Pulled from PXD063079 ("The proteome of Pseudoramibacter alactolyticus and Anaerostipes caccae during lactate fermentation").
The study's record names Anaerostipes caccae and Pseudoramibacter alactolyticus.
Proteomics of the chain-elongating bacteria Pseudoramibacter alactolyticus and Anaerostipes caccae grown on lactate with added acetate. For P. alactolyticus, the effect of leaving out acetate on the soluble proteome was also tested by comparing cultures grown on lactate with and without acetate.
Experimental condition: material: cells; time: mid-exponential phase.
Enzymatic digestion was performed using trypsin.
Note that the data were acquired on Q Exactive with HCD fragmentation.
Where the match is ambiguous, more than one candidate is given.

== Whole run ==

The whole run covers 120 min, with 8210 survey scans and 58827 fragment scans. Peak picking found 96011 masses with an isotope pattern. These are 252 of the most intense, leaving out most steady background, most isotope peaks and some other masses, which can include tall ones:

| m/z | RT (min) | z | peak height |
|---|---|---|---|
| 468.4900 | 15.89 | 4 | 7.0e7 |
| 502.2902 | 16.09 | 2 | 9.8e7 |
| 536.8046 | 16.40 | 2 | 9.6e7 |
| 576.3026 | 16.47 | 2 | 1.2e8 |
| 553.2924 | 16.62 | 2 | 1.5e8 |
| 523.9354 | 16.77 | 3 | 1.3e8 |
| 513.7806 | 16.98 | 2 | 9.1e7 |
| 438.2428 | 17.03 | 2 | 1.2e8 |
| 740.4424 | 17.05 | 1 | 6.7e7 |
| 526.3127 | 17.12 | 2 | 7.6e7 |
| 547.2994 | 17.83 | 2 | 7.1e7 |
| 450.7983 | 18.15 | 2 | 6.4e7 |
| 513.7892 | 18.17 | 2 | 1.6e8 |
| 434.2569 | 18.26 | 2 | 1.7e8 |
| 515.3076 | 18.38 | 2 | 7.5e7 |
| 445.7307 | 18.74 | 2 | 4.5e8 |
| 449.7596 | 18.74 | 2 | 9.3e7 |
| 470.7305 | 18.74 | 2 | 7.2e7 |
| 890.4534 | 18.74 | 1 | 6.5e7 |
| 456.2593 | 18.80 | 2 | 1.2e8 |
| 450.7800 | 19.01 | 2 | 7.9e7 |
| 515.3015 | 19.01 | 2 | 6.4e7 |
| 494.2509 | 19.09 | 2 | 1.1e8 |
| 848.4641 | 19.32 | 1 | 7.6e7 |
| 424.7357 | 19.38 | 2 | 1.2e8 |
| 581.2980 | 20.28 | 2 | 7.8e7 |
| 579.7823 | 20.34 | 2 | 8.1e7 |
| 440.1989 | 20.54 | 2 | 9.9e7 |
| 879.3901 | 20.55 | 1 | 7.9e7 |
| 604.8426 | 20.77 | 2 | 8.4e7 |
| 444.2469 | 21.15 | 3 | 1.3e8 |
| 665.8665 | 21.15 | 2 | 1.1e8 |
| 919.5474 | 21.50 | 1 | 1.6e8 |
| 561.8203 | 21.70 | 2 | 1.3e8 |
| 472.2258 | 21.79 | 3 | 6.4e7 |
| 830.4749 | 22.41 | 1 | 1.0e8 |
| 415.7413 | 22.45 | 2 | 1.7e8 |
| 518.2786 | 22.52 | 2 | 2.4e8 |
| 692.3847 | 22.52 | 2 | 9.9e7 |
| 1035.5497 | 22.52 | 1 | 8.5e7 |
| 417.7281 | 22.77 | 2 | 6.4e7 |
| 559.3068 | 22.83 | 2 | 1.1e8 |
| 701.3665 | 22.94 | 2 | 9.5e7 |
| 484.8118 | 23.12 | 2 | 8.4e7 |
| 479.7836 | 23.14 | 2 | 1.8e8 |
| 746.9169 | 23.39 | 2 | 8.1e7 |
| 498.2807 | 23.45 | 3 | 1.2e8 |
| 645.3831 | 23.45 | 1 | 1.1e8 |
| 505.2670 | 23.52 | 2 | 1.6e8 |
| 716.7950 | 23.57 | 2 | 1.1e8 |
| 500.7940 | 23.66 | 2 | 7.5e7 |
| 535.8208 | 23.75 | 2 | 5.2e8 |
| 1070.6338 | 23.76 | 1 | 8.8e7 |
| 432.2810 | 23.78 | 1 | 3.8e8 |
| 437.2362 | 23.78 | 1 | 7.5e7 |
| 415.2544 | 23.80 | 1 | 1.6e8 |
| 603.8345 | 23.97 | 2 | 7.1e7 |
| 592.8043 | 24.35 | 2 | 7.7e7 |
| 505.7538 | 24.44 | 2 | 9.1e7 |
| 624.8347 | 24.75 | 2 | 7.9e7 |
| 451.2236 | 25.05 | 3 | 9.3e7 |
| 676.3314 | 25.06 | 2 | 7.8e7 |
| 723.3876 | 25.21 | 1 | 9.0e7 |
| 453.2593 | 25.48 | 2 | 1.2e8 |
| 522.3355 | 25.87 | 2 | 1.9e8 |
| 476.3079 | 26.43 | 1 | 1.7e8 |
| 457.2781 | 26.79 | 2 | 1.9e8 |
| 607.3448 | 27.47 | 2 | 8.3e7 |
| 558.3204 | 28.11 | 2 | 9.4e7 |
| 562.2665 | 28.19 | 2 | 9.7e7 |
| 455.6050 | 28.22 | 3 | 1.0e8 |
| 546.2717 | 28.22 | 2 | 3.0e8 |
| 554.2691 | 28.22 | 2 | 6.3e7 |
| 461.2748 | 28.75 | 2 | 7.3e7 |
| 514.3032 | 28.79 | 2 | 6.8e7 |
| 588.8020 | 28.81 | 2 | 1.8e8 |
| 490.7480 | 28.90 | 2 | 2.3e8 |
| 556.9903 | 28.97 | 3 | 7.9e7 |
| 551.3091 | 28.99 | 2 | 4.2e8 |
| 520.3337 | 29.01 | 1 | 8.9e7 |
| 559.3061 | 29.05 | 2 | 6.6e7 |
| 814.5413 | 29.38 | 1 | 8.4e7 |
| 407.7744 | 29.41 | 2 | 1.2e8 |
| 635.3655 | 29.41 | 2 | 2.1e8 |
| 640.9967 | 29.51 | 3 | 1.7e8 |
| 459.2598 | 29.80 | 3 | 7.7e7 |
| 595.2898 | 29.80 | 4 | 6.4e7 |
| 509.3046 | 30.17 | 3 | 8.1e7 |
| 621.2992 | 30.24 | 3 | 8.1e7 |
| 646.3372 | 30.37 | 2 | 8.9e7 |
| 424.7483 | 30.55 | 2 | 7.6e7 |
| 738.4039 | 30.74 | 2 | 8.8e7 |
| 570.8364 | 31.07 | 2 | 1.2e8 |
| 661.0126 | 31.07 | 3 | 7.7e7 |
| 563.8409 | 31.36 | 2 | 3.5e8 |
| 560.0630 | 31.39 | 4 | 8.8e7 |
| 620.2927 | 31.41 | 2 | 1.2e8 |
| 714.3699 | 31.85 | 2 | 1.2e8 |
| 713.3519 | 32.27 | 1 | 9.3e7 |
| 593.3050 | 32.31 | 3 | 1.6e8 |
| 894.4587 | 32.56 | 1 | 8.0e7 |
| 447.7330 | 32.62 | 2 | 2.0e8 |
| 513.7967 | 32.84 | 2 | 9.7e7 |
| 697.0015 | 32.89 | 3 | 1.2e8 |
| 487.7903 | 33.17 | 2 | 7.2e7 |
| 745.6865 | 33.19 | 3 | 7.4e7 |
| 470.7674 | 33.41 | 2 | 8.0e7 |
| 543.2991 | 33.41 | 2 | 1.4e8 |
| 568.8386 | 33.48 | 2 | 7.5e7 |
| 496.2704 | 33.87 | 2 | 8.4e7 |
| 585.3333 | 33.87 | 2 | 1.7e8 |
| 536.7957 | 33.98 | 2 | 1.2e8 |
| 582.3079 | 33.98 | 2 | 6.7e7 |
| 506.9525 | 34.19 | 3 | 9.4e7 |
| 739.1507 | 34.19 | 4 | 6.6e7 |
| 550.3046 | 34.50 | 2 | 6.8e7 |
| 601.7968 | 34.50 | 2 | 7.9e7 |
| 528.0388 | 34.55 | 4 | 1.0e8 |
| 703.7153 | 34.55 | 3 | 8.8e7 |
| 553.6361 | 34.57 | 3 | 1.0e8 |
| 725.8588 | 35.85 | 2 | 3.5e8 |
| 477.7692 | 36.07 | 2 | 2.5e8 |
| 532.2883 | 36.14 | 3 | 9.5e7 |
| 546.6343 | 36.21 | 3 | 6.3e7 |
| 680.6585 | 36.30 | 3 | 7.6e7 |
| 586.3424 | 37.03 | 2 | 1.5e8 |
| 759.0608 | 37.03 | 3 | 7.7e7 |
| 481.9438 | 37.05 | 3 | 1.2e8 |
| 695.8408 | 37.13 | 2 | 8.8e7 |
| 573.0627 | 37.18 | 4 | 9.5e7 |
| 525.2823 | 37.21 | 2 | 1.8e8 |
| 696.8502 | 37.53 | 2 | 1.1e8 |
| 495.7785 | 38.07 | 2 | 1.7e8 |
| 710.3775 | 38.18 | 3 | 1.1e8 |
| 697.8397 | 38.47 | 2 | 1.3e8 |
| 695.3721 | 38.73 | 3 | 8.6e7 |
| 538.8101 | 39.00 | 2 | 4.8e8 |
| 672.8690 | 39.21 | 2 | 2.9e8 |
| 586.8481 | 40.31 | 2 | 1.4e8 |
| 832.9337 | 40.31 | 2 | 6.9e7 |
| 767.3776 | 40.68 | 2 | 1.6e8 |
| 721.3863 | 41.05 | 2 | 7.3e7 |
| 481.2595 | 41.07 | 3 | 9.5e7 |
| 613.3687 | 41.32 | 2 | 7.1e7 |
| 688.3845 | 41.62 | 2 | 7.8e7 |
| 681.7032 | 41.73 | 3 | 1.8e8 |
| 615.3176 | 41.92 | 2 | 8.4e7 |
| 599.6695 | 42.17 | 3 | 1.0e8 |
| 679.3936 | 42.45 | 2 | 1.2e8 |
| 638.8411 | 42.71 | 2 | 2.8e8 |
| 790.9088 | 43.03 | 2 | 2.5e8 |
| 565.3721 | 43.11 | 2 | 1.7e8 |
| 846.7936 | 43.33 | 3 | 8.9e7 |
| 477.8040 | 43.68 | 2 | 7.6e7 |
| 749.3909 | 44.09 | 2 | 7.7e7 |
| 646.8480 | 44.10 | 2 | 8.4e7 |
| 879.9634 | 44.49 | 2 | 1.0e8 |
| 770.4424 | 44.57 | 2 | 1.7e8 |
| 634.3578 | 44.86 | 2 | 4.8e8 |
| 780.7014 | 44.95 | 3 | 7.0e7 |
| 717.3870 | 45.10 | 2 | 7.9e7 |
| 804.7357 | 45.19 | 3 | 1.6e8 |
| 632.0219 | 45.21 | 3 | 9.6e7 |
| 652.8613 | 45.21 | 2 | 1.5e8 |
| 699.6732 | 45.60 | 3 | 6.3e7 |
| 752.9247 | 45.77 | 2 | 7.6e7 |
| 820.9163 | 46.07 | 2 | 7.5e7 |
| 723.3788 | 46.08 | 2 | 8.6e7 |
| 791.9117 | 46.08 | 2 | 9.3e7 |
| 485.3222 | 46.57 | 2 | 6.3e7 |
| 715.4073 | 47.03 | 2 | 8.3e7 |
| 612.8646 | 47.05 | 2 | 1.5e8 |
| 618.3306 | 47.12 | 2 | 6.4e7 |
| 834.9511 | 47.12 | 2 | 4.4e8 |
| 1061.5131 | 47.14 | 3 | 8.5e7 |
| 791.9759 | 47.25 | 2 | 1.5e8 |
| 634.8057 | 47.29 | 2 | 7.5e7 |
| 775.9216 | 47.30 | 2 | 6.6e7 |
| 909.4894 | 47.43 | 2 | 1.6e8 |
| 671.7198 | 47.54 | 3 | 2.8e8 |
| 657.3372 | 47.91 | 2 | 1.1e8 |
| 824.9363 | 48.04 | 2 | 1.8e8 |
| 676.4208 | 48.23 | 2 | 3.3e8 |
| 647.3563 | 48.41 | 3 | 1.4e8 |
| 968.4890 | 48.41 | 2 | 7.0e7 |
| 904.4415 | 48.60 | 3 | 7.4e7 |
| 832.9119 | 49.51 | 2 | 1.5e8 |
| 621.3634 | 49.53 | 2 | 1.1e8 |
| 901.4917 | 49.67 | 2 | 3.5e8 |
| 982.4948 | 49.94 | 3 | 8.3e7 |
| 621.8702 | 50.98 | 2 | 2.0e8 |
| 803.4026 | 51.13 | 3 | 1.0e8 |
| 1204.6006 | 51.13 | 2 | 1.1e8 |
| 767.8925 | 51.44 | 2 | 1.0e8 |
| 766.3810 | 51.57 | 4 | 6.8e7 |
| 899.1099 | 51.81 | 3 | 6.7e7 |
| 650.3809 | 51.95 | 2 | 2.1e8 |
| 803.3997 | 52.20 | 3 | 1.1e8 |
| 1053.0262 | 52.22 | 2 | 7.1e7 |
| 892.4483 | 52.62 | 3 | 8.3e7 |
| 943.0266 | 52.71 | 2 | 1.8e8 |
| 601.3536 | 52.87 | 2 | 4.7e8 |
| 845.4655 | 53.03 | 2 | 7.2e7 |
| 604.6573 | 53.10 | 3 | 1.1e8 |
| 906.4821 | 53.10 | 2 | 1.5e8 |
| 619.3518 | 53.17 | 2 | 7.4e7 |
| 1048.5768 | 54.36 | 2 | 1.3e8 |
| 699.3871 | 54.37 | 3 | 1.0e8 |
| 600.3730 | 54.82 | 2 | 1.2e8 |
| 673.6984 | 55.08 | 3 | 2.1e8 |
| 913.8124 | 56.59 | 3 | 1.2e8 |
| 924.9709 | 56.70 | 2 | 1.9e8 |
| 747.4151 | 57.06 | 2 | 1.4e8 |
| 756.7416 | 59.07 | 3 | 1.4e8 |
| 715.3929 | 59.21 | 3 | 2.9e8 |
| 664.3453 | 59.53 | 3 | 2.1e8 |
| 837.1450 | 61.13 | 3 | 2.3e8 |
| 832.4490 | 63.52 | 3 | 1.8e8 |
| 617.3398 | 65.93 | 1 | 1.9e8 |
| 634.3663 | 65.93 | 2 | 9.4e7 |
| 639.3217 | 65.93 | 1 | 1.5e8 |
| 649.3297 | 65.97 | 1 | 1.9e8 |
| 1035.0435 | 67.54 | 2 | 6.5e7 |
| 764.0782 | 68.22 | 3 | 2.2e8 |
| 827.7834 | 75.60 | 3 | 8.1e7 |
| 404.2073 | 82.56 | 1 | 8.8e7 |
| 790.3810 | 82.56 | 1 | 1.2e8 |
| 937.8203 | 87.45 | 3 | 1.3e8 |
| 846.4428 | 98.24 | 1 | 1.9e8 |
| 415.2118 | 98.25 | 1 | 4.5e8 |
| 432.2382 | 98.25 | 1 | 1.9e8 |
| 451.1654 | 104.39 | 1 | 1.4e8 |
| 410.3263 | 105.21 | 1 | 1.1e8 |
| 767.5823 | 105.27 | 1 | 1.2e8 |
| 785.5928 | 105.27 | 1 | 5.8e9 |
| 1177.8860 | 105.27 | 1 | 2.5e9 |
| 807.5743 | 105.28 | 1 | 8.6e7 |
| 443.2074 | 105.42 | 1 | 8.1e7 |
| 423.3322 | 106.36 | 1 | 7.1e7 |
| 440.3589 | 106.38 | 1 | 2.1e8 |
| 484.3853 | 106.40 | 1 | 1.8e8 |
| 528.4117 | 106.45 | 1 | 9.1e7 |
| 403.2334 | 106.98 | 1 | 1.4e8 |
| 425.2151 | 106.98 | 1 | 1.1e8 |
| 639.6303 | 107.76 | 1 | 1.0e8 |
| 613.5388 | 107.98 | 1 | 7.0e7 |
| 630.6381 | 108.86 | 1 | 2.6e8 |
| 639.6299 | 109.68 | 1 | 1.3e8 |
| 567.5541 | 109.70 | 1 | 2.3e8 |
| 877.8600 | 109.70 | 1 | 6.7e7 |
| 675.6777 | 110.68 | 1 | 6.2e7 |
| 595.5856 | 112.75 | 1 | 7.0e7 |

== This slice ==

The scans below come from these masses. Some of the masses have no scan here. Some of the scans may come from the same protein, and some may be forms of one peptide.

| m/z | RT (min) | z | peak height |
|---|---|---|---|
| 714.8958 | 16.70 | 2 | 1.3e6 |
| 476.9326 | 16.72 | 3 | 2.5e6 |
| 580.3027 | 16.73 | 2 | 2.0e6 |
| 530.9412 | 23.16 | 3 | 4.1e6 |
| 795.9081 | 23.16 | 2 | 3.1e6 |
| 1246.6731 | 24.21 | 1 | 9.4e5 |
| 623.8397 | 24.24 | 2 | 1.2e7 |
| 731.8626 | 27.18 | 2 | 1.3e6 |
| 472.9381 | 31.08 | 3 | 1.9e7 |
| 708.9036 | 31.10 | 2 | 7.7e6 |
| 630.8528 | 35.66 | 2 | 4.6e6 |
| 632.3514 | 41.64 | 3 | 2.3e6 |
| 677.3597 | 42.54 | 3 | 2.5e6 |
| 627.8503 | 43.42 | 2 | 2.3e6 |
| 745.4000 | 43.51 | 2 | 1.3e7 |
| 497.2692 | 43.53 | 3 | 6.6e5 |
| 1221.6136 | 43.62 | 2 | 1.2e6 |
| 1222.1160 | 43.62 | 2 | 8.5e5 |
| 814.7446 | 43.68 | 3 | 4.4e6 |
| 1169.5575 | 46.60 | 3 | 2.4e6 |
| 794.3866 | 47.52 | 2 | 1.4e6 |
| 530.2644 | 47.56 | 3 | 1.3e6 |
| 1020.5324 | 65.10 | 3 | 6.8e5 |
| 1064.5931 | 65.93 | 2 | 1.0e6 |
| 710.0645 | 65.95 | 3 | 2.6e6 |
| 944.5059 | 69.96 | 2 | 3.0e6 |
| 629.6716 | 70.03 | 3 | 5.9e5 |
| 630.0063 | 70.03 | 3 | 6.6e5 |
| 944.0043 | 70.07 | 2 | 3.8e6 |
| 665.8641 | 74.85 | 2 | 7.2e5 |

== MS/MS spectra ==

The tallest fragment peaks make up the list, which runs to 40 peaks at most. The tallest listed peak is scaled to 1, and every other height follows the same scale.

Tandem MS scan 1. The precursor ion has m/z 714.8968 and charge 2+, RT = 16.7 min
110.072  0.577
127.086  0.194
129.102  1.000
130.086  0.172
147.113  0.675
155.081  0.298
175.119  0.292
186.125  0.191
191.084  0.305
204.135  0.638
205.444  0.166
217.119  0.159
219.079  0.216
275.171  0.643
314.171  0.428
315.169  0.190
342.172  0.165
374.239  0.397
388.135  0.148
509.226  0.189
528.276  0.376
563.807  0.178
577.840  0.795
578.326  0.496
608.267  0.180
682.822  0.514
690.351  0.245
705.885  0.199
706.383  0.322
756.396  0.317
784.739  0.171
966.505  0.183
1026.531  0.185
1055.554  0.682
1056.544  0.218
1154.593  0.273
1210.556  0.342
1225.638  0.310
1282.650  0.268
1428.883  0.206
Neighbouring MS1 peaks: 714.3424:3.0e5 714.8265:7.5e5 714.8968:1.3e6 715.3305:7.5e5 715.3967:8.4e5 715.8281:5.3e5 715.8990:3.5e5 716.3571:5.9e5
Possible sequences:
1) LRNKEDAIDVAGK (90%)
Protein: Mannitol-specific phosphotransferase enzyme IIA component (ANACAC_02724, B0MGK6, Anaerostipes caccae)
Annotation:
129.102 y1-18
130.086 y1-17
147.113 y1
186.125 y2-18
204.135 y2
275.171 y3
374.239 y4
528.276 b9^2+
705.885 p-18^2+
706.383 p-17^2+
756.396 b6
1055.554 b9
1154.593 b10
1225.638 b11
1282.650 b12

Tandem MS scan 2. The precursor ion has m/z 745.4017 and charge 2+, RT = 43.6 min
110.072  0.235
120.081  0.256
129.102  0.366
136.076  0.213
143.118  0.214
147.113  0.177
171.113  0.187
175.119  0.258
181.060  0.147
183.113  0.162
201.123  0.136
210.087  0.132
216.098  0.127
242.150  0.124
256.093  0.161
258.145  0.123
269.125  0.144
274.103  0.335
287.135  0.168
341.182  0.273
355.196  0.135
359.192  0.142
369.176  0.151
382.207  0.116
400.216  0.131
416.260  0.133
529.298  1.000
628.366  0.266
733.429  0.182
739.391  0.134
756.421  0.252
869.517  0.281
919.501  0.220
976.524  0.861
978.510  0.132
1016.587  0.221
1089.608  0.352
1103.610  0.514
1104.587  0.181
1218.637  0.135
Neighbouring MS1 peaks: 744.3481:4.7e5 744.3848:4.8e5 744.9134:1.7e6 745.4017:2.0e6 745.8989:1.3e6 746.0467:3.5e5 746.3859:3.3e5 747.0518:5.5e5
Possible sequences:
1) ESGISFIQVPEGVK (99%)
Protein: Mannitol-specific phosphotransferase enzyme IIA component (ANACAC_02724, B0MGK6, Anaerostipes caccae)
Annotation:
120.081 imm(F)
129.102 y1-18
147.113 y1
256.093 b3-18
258.145 int SGI
274.103 b3
369.176 b4-18
529.298 y5
628.366 y6
739.391 y7-17
756.421 y7
869.517 y8
1016.587 y9
1103.610 y10
Likely co-fragmented peptide: LSAGALGGEGFILQR/2 at m/z 744.91, with y1 175.119, b2 201.123, b5 400.216, y3 416.260, y8 919.501, y9 976.524, y10 1089.608

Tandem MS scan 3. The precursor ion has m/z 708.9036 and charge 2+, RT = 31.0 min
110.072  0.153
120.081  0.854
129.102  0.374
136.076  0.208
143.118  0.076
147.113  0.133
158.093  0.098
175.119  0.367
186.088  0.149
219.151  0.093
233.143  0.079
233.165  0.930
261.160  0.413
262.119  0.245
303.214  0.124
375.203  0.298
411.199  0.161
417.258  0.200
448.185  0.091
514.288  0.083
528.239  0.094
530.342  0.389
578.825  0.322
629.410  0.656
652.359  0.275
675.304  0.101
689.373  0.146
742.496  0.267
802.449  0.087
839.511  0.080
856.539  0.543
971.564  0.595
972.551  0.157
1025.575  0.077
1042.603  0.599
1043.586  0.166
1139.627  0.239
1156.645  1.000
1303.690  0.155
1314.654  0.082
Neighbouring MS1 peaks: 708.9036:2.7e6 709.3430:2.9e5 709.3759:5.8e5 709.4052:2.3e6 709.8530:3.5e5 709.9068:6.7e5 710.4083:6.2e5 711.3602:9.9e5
Possible sequences:
1) IFNADNIVLNKR (99%)
Protein: Mannitol-specific phosphotransferase enzyme IIA component (ANACAC_02724, B0MGK6, Anaerostipes caccae)
Annotation:
120.081 imm(F)
158.093 y1-17
175.119 y1
186.088 int NA
233.165 a2
261.160 b2
262.119 int FN
303.214 y2
375.203 b3
417.258 y3
448.185 int FNAD
530.342 y4
578.825 y10^2+
629.410 y5
652.359 y11^2+
675.304 b6
742.496 y6
839.511 y7-17
856.539 y7
971.564 y8
1025.575 y9-17
1042.603 y9
1139.627 y10-17
1156.645 y10

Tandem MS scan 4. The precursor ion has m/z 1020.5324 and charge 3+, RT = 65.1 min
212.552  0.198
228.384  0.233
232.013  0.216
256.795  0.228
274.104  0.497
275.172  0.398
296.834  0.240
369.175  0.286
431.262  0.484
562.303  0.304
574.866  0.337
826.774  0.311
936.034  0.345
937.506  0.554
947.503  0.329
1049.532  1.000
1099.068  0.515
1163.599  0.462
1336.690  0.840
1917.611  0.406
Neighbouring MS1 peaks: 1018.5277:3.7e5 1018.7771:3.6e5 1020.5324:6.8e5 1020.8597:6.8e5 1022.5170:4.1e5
Possible sequences:
1) ESGISFIQVPEGVKYGDDTVYIVMGVAGK picked at isotope +1 (90%)
Protein: Mannitol-specific phosphotransferase enzyme IIA component (ANACAC_02724, B0MGK6, Anaerostipes caccae)
Annotation:
274.104 b3
275.172 y3
369.175 b4-18
431.262 y5
562.303 y6
1049.532 y20^2+
1099.068 y21^2+
1336.690 y25^2+

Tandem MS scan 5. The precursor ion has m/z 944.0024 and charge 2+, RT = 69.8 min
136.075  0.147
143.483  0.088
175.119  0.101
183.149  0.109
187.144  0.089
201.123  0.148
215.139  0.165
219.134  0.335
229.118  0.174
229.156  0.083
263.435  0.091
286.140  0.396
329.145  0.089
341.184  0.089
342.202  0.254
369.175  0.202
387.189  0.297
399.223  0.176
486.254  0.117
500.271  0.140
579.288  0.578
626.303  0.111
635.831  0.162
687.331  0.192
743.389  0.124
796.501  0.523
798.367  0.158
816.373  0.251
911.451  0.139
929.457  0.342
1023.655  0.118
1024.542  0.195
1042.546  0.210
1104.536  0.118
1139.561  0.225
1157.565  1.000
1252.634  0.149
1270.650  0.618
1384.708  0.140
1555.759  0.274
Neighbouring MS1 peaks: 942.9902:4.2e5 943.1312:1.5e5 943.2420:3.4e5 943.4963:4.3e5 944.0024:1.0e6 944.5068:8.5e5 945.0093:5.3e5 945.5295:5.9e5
Possible sequences:
1) EAQTKEEILDIIGDLTV (99%)
Protein: Mannitol-specific phosphotransferase enzyme IIA component (ANACAC_02724, B0MGK6, Anaerostipes caccae)
Annotation:
187.144 int LT-28
201.123 y2-18
215.139 int LT
219.134 y2
229.118 int LD
286.140 int IGD
329.145 b3
342.202 int ILD
369.175 int KEE-18
387.189 int KEE
399.223 int DIIG
486.254 y5-18
500.271 int KEEI
579.288 b10^2+
635.831 b11^2+
687.331 b6
798.367 b7-18
816.373 b7
911.451 b8-18
929.457 b8
1042.546 b9
1139.561 b10-18
1157.565 b10
1252.634 b11-18
1270.650 b11

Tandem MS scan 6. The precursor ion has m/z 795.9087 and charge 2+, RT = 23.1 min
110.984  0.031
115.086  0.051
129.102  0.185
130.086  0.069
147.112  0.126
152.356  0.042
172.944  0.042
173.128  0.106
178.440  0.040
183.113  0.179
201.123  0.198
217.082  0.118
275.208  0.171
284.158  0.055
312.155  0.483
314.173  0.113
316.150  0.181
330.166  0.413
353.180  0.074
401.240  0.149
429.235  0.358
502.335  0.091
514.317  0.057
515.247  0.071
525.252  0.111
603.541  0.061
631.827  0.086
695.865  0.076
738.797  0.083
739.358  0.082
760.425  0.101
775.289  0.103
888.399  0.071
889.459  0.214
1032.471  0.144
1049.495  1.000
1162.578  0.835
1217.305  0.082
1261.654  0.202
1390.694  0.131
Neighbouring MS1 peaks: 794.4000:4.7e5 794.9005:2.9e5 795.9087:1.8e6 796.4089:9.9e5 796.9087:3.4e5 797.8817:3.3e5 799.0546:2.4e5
Possible sequences:
1) LSEVIC[Carbamidomethyl]EEENIKK (99%)
Protein: Mannitol-specific phosphotransferase enzyme IIA component (ANACAC_02724, B0MGK6, Anaerostipes caccae)
Annotation:
129.102 y1-18
130.086 y1-17
147.112 y1
173.128 a2
183.113 b2-18
201.123 b2
217.082 int SE
275.208 y2
312.155 b3-18
316.150 int SEV
330.166 b3
401.240 a4
429.235 b4
502.335 y4
525.252 y8^2+
739.358 y12^2+
760.425 y6
889.459 y7
1032.471 y8-17
1049.495 y8
1162.578 y9
1261.654 y10
1390.694 y11

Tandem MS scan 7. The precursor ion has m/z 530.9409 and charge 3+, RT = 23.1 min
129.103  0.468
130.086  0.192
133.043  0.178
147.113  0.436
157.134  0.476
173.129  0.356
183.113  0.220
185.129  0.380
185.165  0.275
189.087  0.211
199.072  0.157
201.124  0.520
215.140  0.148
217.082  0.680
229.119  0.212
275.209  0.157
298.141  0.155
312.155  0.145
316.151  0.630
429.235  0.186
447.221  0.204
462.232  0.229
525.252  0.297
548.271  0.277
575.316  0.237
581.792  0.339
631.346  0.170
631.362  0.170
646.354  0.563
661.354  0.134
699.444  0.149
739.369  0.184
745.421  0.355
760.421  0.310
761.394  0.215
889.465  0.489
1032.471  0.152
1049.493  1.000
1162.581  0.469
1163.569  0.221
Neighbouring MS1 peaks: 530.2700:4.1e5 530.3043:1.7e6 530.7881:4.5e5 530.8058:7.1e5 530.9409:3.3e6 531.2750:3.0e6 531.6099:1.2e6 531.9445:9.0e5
Same neutral mass as scan 6, in a different charge state and at about the same time. Recurring here: that scan's y1, y2, y6, y7, y8, y8^2+, y9 and y12^2+.
Possible sequences:
1) LSEVIC[Carbamidomethyl]EEENIKK (99%)
Protein: Mannitol-specific phosphotransferase enzyme IIA component (ANACAC_02724, B0MGK6, Anaerostipes caccae)
Annotation:
129.103 y1-18
130.086 y1-17
133.043 imm(C(cam))
147.113 y1
173.129 a2
183.113 b2-18
189.087 int SE-28
199.072 int SE-18
201.124 b2
217.082 int SE
229.119 int EV
275.209 y2
298.141 int SEV-18
312.155 b3-18
316.151 int SEV
429.235 b4
525.252 y8^2+
581.792 y9^2+
739.369 y12^2+
760.421 y6
889.465 y7
1032.471 y8-17
1049.493 y8
1162.581 y9

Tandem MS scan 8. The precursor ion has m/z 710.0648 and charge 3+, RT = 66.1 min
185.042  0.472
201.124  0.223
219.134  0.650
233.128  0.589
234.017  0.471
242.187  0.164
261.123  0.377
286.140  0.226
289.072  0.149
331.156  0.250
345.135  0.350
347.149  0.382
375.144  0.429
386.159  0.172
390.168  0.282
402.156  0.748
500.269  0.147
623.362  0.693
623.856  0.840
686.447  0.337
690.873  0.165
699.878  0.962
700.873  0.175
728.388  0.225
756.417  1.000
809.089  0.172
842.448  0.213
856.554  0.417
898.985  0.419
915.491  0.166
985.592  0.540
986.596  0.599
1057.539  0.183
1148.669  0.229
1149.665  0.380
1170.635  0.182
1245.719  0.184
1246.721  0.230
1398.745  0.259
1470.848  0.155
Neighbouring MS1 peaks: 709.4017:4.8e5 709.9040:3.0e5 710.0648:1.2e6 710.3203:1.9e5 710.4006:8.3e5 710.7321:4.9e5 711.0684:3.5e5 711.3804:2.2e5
Compared with scan 5, the neutral mass is about 241.18 Da heavier. Shared peaks include that scan's y2. Shifted by that mass, divided by the ion's charge: that scan's b8 to 1170.635 (b10 here), b10 to 1398.745 (b12 here), b10^2+ to 699.878 (b12^2+ here), b11^2+ to 756.417 (b13^2+ here).
Possible sequences:
1) LKEAQTKEEILDIIGDLTV (90%)
Protein: Mannitol-specific phosphotransferase enzyme IIA component (ANACAC_02724, B0MGK6, Anaerostipes caccae)
Annotation:
201.124 y2-18
219.134 y2
242.187 b2
286.140 int IGD
500.269 int KEEI
690.873 b12-18^2+
699.878 b12^2+
756.417 b13^2+
898.985 b16^2+
1170.635 b10
1398.745 b12

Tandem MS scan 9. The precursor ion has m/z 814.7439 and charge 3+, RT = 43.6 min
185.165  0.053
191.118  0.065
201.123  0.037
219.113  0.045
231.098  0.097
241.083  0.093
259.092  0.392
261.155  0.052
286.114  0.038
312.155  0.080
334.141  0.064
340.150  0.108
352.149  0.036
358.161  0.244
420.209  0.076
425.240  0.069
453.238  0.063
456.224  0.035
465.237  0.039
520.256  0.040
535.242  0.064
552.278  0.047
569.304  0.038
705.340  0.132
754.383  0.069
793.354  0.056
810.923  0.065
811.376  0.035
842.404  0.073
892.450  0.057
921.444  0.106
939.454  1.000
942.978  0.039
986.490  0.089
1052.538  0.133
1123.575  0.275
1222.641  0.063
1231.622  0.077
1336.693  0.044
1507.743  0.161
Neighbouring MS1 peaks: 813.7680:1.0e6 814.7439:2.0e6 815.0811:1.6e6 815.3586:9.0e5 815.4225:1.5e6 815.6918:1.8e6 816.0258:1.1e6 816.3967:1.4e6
Possible sequences:
1) EEVISTYIGNNVAIPHGIDGSEK (99%)
Protein: Mannitol-specific phosphotransferase enzyme IIA component (ANACAC_02724, B0MGK6, Anaerostipes caccae)
Annotation:
201.123 int IS
231.098 a2
241.083 b2-18
259.092 b2
286.114 int GNN
334.141 int STY-18
340.150 b3-18
352.149 int STY
358.161 b3
420.209 y4
453.238 b4-18
465.237 int ISTY
520.256 int PHGID
535.242 y5
705.340 y7
754.383 y15^2+
810.923 y16^2+
842.404 y8
892.450 y17^2+
921.444 y9-18
939.454 y9
942.978 y18^2+
986.490 y19^2+
1052.538 y10
1123.575 y11
1222.641 y12
1336.693 y13
1507.743 y15

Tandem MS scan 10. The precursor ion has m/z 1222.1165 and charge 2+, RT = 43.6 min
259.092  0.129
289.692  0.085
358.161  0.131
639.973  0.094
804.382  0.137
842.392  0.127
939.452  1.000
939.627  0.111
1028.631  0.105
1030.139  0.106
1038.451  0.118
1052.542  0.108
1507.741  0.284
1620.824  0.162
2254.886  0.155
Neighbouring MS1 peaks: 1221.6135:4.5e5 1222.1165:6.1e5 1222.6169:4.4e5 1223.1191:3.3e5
Possible sequences:
1) EEVISTYIGNNVAIPHGIDGSEK picked at isotope +1 (90%)
Protein: Mannitol-specific phosphotransferase enzyme IIA component (ANACAC_02724, B0MGK6, Anaerostipes caccae)
Annotation:
259.092 b2
358.161 b3
804.382 b7-18
842.392 y8
939.452 y9
1052.542 y10
1507.741 y15
1620.824 y16

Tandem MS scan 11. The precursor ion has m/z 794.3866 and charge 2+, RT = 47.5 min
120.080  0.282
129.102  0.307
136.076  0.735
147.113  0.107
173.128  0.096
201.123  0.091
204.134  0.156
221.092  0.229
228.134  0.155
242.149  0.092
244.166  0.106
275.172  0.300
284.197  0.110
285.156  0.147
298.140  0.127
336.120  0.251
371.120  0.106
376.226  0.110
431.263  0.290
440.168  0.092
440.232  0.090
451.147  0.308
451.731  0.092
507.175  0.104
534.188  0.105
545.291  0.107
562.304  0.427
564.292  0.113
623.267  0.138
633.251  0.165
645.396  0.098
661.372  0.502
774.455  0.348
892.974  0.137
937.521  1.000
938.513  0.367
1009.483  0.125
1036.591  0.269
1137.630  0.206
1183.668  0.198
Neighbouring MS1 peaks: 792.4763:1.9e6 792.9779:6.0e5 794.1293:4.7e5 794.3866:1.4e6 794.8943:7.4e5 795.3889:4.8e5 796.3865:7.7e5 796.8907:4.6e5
Possible sequences:
1) YGDDTVYIVMGVAGK (90%)
Protein: Mannitol-specific phosphotransferase enzyme IIA component (ANACAC_02724, B0MGK6, Anaerostipes caccae)
Annotation:
129.102 y1-18
136.076 imm(Y)
147.113 y1
173.128 int TV-28
201.123 int TV
204.134 y2
221.092 b2
228.134 int GVA
275.172 y3
285.156 int GVAG
336.120 b3
376.226 int VYI
431.263 y5
451.147 b4
534.188 b5-18
562.304 y6
633.251 b6-18
661.372 y7
774.455 y8
937.521 y9
1036.591 y10
1137.630 y11

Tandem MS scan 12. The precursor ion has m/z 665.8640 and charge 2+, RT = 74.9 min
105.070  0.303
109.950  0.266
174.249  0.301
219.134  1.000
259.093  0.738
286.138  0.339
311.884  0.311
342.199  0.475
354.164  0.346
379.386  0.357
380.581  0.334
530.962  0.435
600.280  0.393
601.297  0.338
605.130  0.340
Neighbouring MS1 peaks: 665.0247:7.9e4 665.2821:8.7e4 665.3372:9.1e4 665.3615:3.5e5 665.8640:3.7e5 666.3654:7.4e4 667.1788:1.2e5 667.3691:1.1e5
Possible sequences:
1) EEILDIIGDLTV picked at isotope +1 (85%)
Protein: Mannitol-specific phosphotransferase enzyme IIA component (ANACAC_02724, B0MGK6, Anaerostipes caccae)
Annotation:
219.134 y2
259.093 b2
286.138 int IGD
354.164 b3-18
600.280 b5

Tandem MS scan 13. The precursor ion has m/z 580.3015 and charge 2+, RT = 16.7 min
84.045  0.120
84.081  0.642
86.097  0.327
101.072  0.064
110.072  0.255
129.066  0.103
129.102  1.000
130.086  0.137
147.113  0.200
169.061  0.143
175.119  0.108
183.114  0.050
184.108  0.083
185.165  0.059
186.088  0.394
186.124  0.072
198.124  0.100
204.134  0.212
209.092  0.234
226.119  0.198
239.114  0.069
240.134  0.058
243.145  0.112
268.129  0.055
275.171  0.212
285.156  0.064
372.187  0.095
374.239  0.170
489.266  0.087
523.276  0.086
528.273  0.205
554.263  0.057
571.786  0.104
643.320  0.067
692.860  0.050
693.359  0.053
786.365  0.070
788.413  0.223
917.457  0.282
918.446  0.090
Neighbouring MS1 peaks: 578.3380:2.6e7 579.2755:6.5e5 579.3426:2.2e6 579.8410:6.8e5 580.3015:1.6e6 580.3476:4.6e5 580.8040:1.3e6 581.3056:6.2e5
Against scan 1, this peptide measures about 269.19 Da lighter. Shared peaks include that scan's y1, y2, y3 and y4. Moved by the same mass: scan 1's b9 to 786.365 (b7 here).
Possible sequences:
1) NKEDAIDVAGK (99%)
Protein: Mannitol-specific phosphotransferase enzyme IIA component (ANACAC_02724, B0MGK6, Anaerostipes caccae)
Annotation:
84.045 imm(E-18)
84.081 imm(K-17)
86.097 imm(L/I)
129.102 y1-18
130.086 y1-17
147.113 y1
186.124 y2-18
204.134 y2
226.119 b2-17
243.145 b2
275.171 y3
372.187 b3
374.239 y4
489.266 y5
523.276 y10^2+
571.786 p-17^2+
786.365 b7
788.413 y8
917.457 y9

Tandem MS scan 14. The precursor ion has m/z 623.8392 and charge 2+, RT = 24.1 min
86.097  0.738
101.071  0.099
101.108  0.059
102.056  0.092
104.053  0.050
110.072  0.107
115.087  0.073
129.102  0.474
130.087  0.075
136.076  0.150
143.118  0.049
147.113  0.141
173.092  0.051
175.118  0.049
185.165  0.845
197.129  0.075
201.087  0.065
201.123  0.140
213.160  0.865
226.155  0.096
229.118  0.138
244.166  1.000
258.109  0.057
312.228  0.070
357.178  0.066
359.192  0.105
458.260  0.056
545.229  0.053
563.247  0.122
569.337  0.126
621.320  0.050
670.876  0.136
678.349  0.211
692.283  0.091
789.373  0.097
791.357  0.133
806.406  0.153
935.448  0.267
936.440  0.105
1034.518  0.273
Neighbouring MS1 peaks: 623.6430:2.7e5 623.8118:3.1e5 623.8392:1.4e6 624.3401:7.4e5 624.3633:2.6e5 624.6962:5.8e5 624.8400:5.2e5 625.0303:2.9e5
Possible sequences:
1) VLVEQGYVDPK (99%)
Protein: Mannitol-specific phosphotransferase enzyme IIA component (ANACAC_02724, B0MGK6, Anaerostipes caccae)
Annotation:
86.097 imm(L/I)
101.071 imm(Q)
101.108 imm(K)
102.056 imm(E)
129.102 y1-18
130.087 y1-17
136.076 imm(Y)
147.113 y1
185.165 a2
201.123 int VE-28
213.160 b2
226.155 y2-18
229.118 int VE
244.166 y2
258.109 int EQ
312.228 b3
357.178 int VEQ
359.192 y3
458.260 y4
569.337 b5
621.320 y5
678.349 y6
789.373 y7-17
806.406 y7
935.448 y8
1034.518 y9

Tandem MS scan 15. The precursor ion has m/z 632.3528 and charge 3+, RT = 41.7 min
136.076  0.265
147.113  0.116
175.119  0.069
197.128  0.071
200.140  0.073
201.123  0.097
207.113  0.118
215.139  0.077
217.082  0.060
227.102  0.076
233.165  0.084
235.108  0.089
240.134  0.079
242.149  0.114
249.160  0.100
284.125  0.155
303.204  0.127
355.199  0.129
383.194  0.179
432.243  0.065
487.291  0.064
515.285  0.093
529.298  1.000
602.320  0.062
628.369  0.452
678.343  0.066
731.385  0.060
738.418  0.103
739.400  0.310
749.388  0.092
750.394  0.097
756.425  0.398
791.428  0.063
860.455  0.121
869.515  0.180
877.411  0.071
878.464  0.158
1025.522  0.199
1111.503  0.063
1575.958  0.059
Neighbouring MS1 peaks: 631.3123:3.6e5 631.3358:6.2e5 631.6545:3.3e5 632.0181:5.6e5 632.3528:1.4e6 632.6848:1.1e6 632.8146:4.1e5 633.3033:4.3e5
Possible sequences:
1) YIKESGISFIQVPEGVK picked at isotope +1 (99%)
Protein: Mannitol-specific phosphotransferase enzyme IIA component (ANACAC_02724, B0MGK6, Anaerostipes caccae)
Annotation:
136.076 imm(Y)
147.113 y1
197.128 int VP
201.123 int IS
207.113 int SF-28
217.082 int ES
227.102 int PE
235.108 int SF
242.149 int IQ
249.160 a2
284.125 int PEG
303.204 y3
383.194 int VPEG
432.243 y4
529.298 y5
628.369 y6
678.343 b6
738.418 y7-18
739.400 y7-17
756.425 y7
791.428 b7
860.455 b8-18
869.515 y8
878.464 b8
1025.522 b9

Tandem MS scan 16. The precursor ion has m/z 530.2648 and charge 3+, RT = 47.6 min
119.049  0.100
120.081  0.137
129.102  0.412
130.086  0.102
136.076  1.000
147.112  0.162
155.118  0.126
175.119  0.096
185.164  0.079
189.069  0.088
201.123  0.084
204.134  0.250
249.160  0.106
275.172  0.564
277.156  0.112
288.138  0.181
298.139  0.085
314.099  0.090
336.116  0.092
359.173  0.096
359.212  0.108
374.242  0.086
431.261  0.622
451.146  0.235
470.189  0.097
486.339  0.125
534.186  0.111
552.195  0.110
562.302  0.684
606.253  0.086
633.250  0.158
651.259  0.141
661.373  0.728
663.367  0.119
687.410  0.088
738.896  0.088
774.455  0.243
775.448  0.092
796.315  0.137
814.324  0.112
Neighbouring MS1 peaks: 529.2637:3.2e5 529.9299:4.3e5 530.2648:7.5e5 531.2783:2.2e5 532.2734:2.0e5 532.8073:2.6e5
Possible sequences:
1) YGDDTVYIVMGVAGK picked at isotope +1 (99%)
Protein: Mannitol-specific phosphotransferase enzyme IIA component (ANACAC_02724, B0MGK6, Anaerostipes caccae)
Annotation:
129.102 y1-18
130.086 y1-17
136.076 imm(Y)
147.112 y1
189.069 int MG
201.123 int TV
204.134 y2
249.160 int YI-28
275.172 y3
277.156 int YI
288.138 int VMG
336.116 b3
359.173 int MGVA
374.242 y4
431.261 y5
451.146 b4
534.186 b5-18
552.195 b5
562.302 y6
633.250 b6-18
651.259 b6
661.373 y7
774.455 y8
796.315 b7-18
814.324 b7

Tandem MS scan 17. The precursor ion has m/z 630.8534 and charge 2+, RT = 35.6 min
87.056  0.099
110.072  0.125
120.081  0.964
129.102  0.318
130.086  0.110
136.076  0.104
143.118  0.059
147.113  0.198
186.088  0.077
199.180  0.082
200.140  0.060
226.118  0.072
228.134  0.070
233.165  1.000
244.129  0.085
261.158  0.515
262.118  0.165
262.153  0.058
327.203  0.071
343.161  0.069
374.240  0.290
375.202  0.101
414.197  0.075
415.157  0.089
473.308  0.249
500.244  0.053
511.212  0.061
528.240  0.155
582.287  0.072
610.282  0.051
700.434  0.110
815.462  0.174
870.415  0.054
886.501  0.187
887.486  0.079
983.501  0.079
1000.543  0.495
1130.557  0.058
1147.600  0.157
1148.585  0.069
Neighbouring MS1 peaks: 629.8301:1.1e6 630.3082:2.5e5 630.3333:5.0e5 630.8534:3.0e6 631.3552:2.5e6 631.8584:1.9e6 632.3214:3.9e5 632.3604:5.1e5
Compared with scan 3, the neutral mass is about 156.10 Da lighter. Recurring here: scan 3's b2 and b3. Shifted by that mass: scan 3's y2 to 147.113 (y1 here), y4 to 374.240 (y3 here), y5 to 473.308 (y4 here), y7 to 700.434 (y6 here), y8 to 815.462 (y7 here).
Possible sequences:
1) IFNADNIVLNK (99%)
Protein: Mannitol-specific phosphotransferase enzyme IIA component (ANACAC_02724, B0MGK6, Anaerostipes caccae)
Annotation:
87.056 imm(N)
120.081 imm(F)
129.102 y1-18
130.086 y1-17
147.113 y1
186.088 int NA
200.140 int NI-28
228.134 int NI
233.165 a2
244.129 y2-17
261.158 b2
262.118 int FN
327.203 int NIV
343.161 int DNI
374.240 y3
375.202 b3
414.197 int ADNI
415.157 int NADN
473.308 y4
700.434 y6
815.462 y7
886.501 y8
1000.543 b9
1147.600 y10

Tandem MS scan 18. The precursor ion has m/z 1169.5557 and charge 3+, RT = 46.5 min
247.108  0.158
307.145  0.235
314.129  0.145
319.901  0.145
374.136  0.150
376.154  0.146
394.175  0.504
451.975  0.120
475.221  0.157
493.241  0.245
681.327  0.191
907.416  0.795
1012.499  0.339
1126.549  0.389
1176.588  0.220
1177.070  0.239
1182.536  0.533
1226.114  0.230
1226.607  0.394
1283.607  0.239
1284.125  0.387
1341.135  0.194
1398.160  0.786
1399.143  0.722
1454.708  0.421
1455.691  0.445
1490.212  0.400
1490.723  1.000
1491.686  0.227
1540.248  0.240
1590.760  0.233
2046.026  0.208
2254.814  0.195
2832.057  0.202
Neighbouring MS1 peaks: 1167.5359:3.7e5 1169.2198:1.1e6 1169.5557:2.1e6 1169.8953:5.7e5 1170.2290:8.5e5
Possible sequences: unassigned

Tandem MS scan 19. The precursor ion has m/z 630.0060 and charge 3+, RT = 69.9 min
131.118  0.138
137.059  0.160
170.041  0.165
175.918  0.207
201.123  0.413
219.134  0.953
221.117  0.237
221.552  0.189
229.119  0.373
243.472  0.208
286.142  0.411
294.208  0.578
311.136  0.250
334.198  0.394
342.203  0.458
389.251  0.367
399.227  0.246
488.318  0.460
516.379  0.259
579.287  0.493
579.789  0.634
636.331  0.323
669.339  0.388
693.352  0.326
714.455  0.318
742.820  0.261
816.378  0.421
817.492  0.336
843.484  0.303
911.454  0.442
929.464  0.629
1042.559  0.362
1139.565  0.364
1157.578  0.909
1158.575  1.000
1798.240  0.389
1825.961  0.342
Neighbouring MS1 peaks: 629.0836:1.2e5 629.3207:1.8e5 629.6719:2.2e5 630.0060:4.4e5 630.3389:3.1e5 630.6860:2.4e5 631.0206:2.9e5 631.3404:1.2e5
Possible sequences:
1) EAQTKEEILDIIGDLTV picked at isotope +1 (90%)
Protein: Mannitol-specific phosphotransferase enzyme IIA component (ANACAC_02724, B0MGK6, Anaerostipes caccae)
Annotation:
201.123 y2-18
219.134 y2
286.142 int IGD
311.136 b3-18
342.203 int ILD
399.227 int DIIG
579.287 b10^2+
579.789 b10^2+ iso1
816.378 b7
911.454 b8-18
929.464 b8
1042.559 b9
1139.565 b10-18
1157.578 b10
1158.575 b10 iso1

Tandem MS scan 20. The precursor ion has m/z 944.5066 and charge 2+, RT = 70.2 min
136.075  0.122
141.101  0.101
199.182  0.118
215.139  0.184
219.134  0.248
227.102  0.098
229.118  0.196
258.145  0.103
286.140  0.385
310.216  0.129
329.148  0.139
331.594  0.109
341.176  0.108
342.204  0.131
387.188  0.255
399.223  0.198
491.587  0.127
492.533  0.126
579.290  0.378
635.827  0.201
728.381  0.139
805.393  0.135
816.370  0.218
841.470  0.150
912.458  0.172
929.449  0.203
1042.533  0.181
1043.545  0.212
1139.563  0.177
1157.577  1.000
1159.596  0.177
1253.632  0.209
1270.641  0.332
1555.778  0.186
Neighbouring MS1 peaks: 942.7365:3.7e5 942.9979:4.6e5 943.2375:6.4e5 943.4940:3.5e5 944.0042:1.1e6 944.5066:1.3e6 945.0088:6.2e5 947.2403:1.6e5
Possible sequences:
1) EAQTKEEILDIIGDLTV picked at isotope +1 (99%)
Protein: Mannitol-specific phosphotransferase enzyme IIA component (ANACAC_02724, B0MGK6, Anaerostipes caccae)
Annotation:
215.139 int LT
219.134 y2
229.118 int LD
258.145 int KE
286.140 int IGD
329.148 b3
342.204 int ILD
387.188 int KEE
399.223 int DIIG
579.290 b10^2+
635.827 b11^2+
816.370 b7
929.449 b8
1042.533 b9
1043.545 b9 iso1
1139.563 b10-18
1157.577 b10
1253.632 b11-17
1270.641 b11
1555.778 b14

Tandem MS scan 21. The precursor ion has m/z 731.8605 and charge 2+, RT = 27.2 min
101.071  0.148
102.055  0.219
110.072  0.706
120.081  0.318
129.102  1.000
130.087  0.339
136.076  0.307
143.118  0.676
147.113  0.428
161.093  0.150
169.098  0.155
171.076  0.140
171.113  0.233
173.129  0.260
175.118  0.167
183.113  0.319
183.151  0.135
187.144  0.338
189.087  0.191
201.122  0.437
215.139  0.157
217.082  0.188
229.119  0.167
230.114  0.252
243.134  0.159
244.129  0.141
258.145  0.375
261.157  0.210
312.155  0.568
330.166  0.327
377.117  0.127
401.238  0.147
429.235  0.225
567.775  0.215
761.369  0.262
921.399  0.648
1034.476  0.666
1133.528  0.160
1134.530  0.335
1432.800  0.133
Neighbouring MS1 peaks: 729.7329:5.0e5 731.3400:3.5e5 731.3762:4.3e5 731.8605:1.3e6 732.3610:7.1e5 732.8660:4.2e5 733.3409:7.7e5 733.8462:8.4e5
Relative to scan 7, the neutral mass is about 128.09 Da lighter. Shared peaks include scan 7's b2, b4 and y1. Moved by the same mass: scan 7's y7 to 761.369 (y6 here), y8 to 921.399 (y7 here), y9 to 1034.476 (y8 here).
Possible sequences:
1) LSEVIC[Carbamidomethyl]EEENIK (98%)
Protein: Mannitol-specific phosphotransferase enzyme IIA component (ANACAC_02724, B0MGK6, Anaerostipes caccae)
Annotation:
102.055 imm(E)
129.102 y1-18
130.087 y1-17
147.113 y1
173.129 a2
183.113 b2-18
201.122 b2
312.155 b3-18
330.166 b3
401.238 a4
429.235 b4
761.369 y6
921.399 y7
1034.476 y8

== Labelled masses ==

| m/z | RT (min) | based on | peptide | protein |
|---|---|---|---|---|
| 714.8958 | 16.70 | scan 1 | LRNKEDAIDVAGK | Mannitol-specific phosphotransferase enzyme IIA component (B0MGK6) |
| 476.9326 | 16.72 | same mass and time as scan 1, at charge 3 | LRNKEDAIDVAGK | Mannitol-specific phosphotransferase enzyme IIA component (B0MGK6) |
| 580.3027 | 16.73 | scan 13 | NKEDAIDVAGK | Mannitol-specific phosphotransferase enzyme IIA component (B0MGK6) |
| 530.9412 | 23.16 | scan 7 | LSEVIC[Carbamidomethyl]EEENIKK | Mannitol-specific phosphotransferase enzyme IIA component (B0MGK6) |
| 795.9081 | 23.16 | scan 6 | LSEVIC[Carbamidomethyl]EEENIKK | Mannitol-specific phosphotransferase enzyme IIA component (B0MGK6) |
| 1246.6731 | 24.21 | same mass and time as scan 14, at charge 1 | VLVEQGYVDPK | Mannitol-specific phosphotransferase enzyme IIA component (B0MGK6) |
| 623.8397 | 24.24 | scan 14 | VLVEQGYVDPK | Mannitol-specific phosphotransferase enzyme IIA component (B0MGK6) |
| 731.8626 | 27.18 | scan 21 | LSEVIC[Carbamidomethyl]EEENIK | Mannitol-specific phosphotransferase enzyme IIA component (B0MGK6) |
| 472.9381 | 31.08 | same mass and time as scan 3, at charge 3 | IFNADNIVLNKR | Mannitol-specific phosphotransferase enzyme IIA component (B0MGK6) |
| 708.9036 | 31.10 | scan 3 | IFNADNIVLNKR | Mannitol-specific phosphotransferase enzyme IIA component (B0MGK6) |
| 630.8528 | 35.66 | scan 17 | IFNADNIVLNK | Mannitol-specific phosphotransferase enzyme IIA component (B0MGK6) |
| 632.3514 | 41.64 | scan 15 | YIKESGISFIQVPEGVK picked at isotope +1 | Mannitol-specific phosphotransferase enzyme IIA component (B0MGK6) |
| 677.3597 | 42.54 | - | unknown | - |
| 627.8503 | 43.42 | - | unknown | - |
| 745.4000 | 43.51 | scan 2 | ESGISFIQVPEGVK | Mannitol-specific phosphotransferase enzyme IIA component (B0MGK6) |
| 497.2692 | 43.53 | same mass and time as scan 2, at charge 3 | ESGISFIQVPEGVK | Mannitol-specific phosphotransferase enzyme IIA component (B0MGK6) |
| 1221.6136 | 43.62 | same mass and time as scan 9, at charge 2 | EEVISTYIGNNVAIPHGIDGSEK | Mannitol-specific phosphotransferase enzyme IIA component (B0MGK6) |
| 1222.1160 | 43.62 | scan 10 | EEVISTYIGNNVAIPHGIDGSEK picked at isotope +1 | Mannitol-specific phosphotransferase enzyme IIA component (B0MGK6) |
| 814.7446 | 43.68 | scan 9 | EEVISTYIGNNVAIPHGIDGSEK | Mannitol-specific phosphotransferase enzyme IIA component (B0MGK6) |
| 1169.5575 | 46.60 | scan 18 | unknown | - |
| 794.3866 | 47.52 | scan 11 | YGDDTVYIVMGVAGK | Mannitol-specific phosphotransferase enzyme IIA component (B0MGK6) |
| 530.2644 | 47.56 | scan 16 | YGDDTVYIVMGVAGK picked at isotope +1 | Mannitol-specific phosphotransferase enzyme IIA component (B0MGK6) |
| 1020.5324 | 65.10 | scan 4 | ESGISFIQVPEGVKYGDDTVYIVMGVAGK picked at isotope +1 | Mannitol-specific phosphotransferase enzyme IIA component (B0MGK6) |
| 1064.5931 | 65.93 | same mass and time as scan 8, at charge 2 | LKEAQTKEEILDIIGDLTV | Mannitol-specific phosphotransferase enzyme IIA component (B0MGK6) |
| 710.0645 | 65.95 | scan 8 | LKEAQTKEEILDIIGDLTV | Mannitol-specific phosphotransferase enzyme IIA component (B0MGK6) |
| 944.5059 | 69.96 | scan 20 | EAQTKEEILDIIGDLTV picked at isotope +1 | Mannitol-specific phosphotransferase enzyme IIA component (B0MGK6) |
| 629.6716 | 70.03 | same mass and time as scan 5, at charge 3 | EAQTKEEILDIIGDLTV | Mannitol-specific phosphotransferase enzyme IIA component (B0MGK6) |
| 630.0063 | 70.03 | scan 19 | EAQTKEEILDIIGDLTV picked at isotope +1 | Mannitol-specific phosphotransferase enzyme IIA component (B0MGK6) |
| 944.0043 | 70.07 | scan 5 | EAQTKEEILDIIGDLTV | Mannitol-specific phosphotransferase enzyme IIA component (B0MGK6) |
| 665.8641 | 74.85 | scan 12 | EEILDIIGDLTV picked at isotope +1 | Mannitol-specific phosphotransferase enzyme IIA component (B0MGK6) |

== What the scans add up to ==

- Scans 1, 2, 3, 4, 5, 6, 7, 8, 9, 10, 11, 12, 13, 14, 15, 16, 17, 19, 20 and 21: 15 peptides of Mannitol-specific phosphotransferase enzyme IIA component (ANACAC_02724, B0MGK6, Anaerostipes caccae). These scans cover residues 4-39, 48-102 and 113-144 of its 144 residues.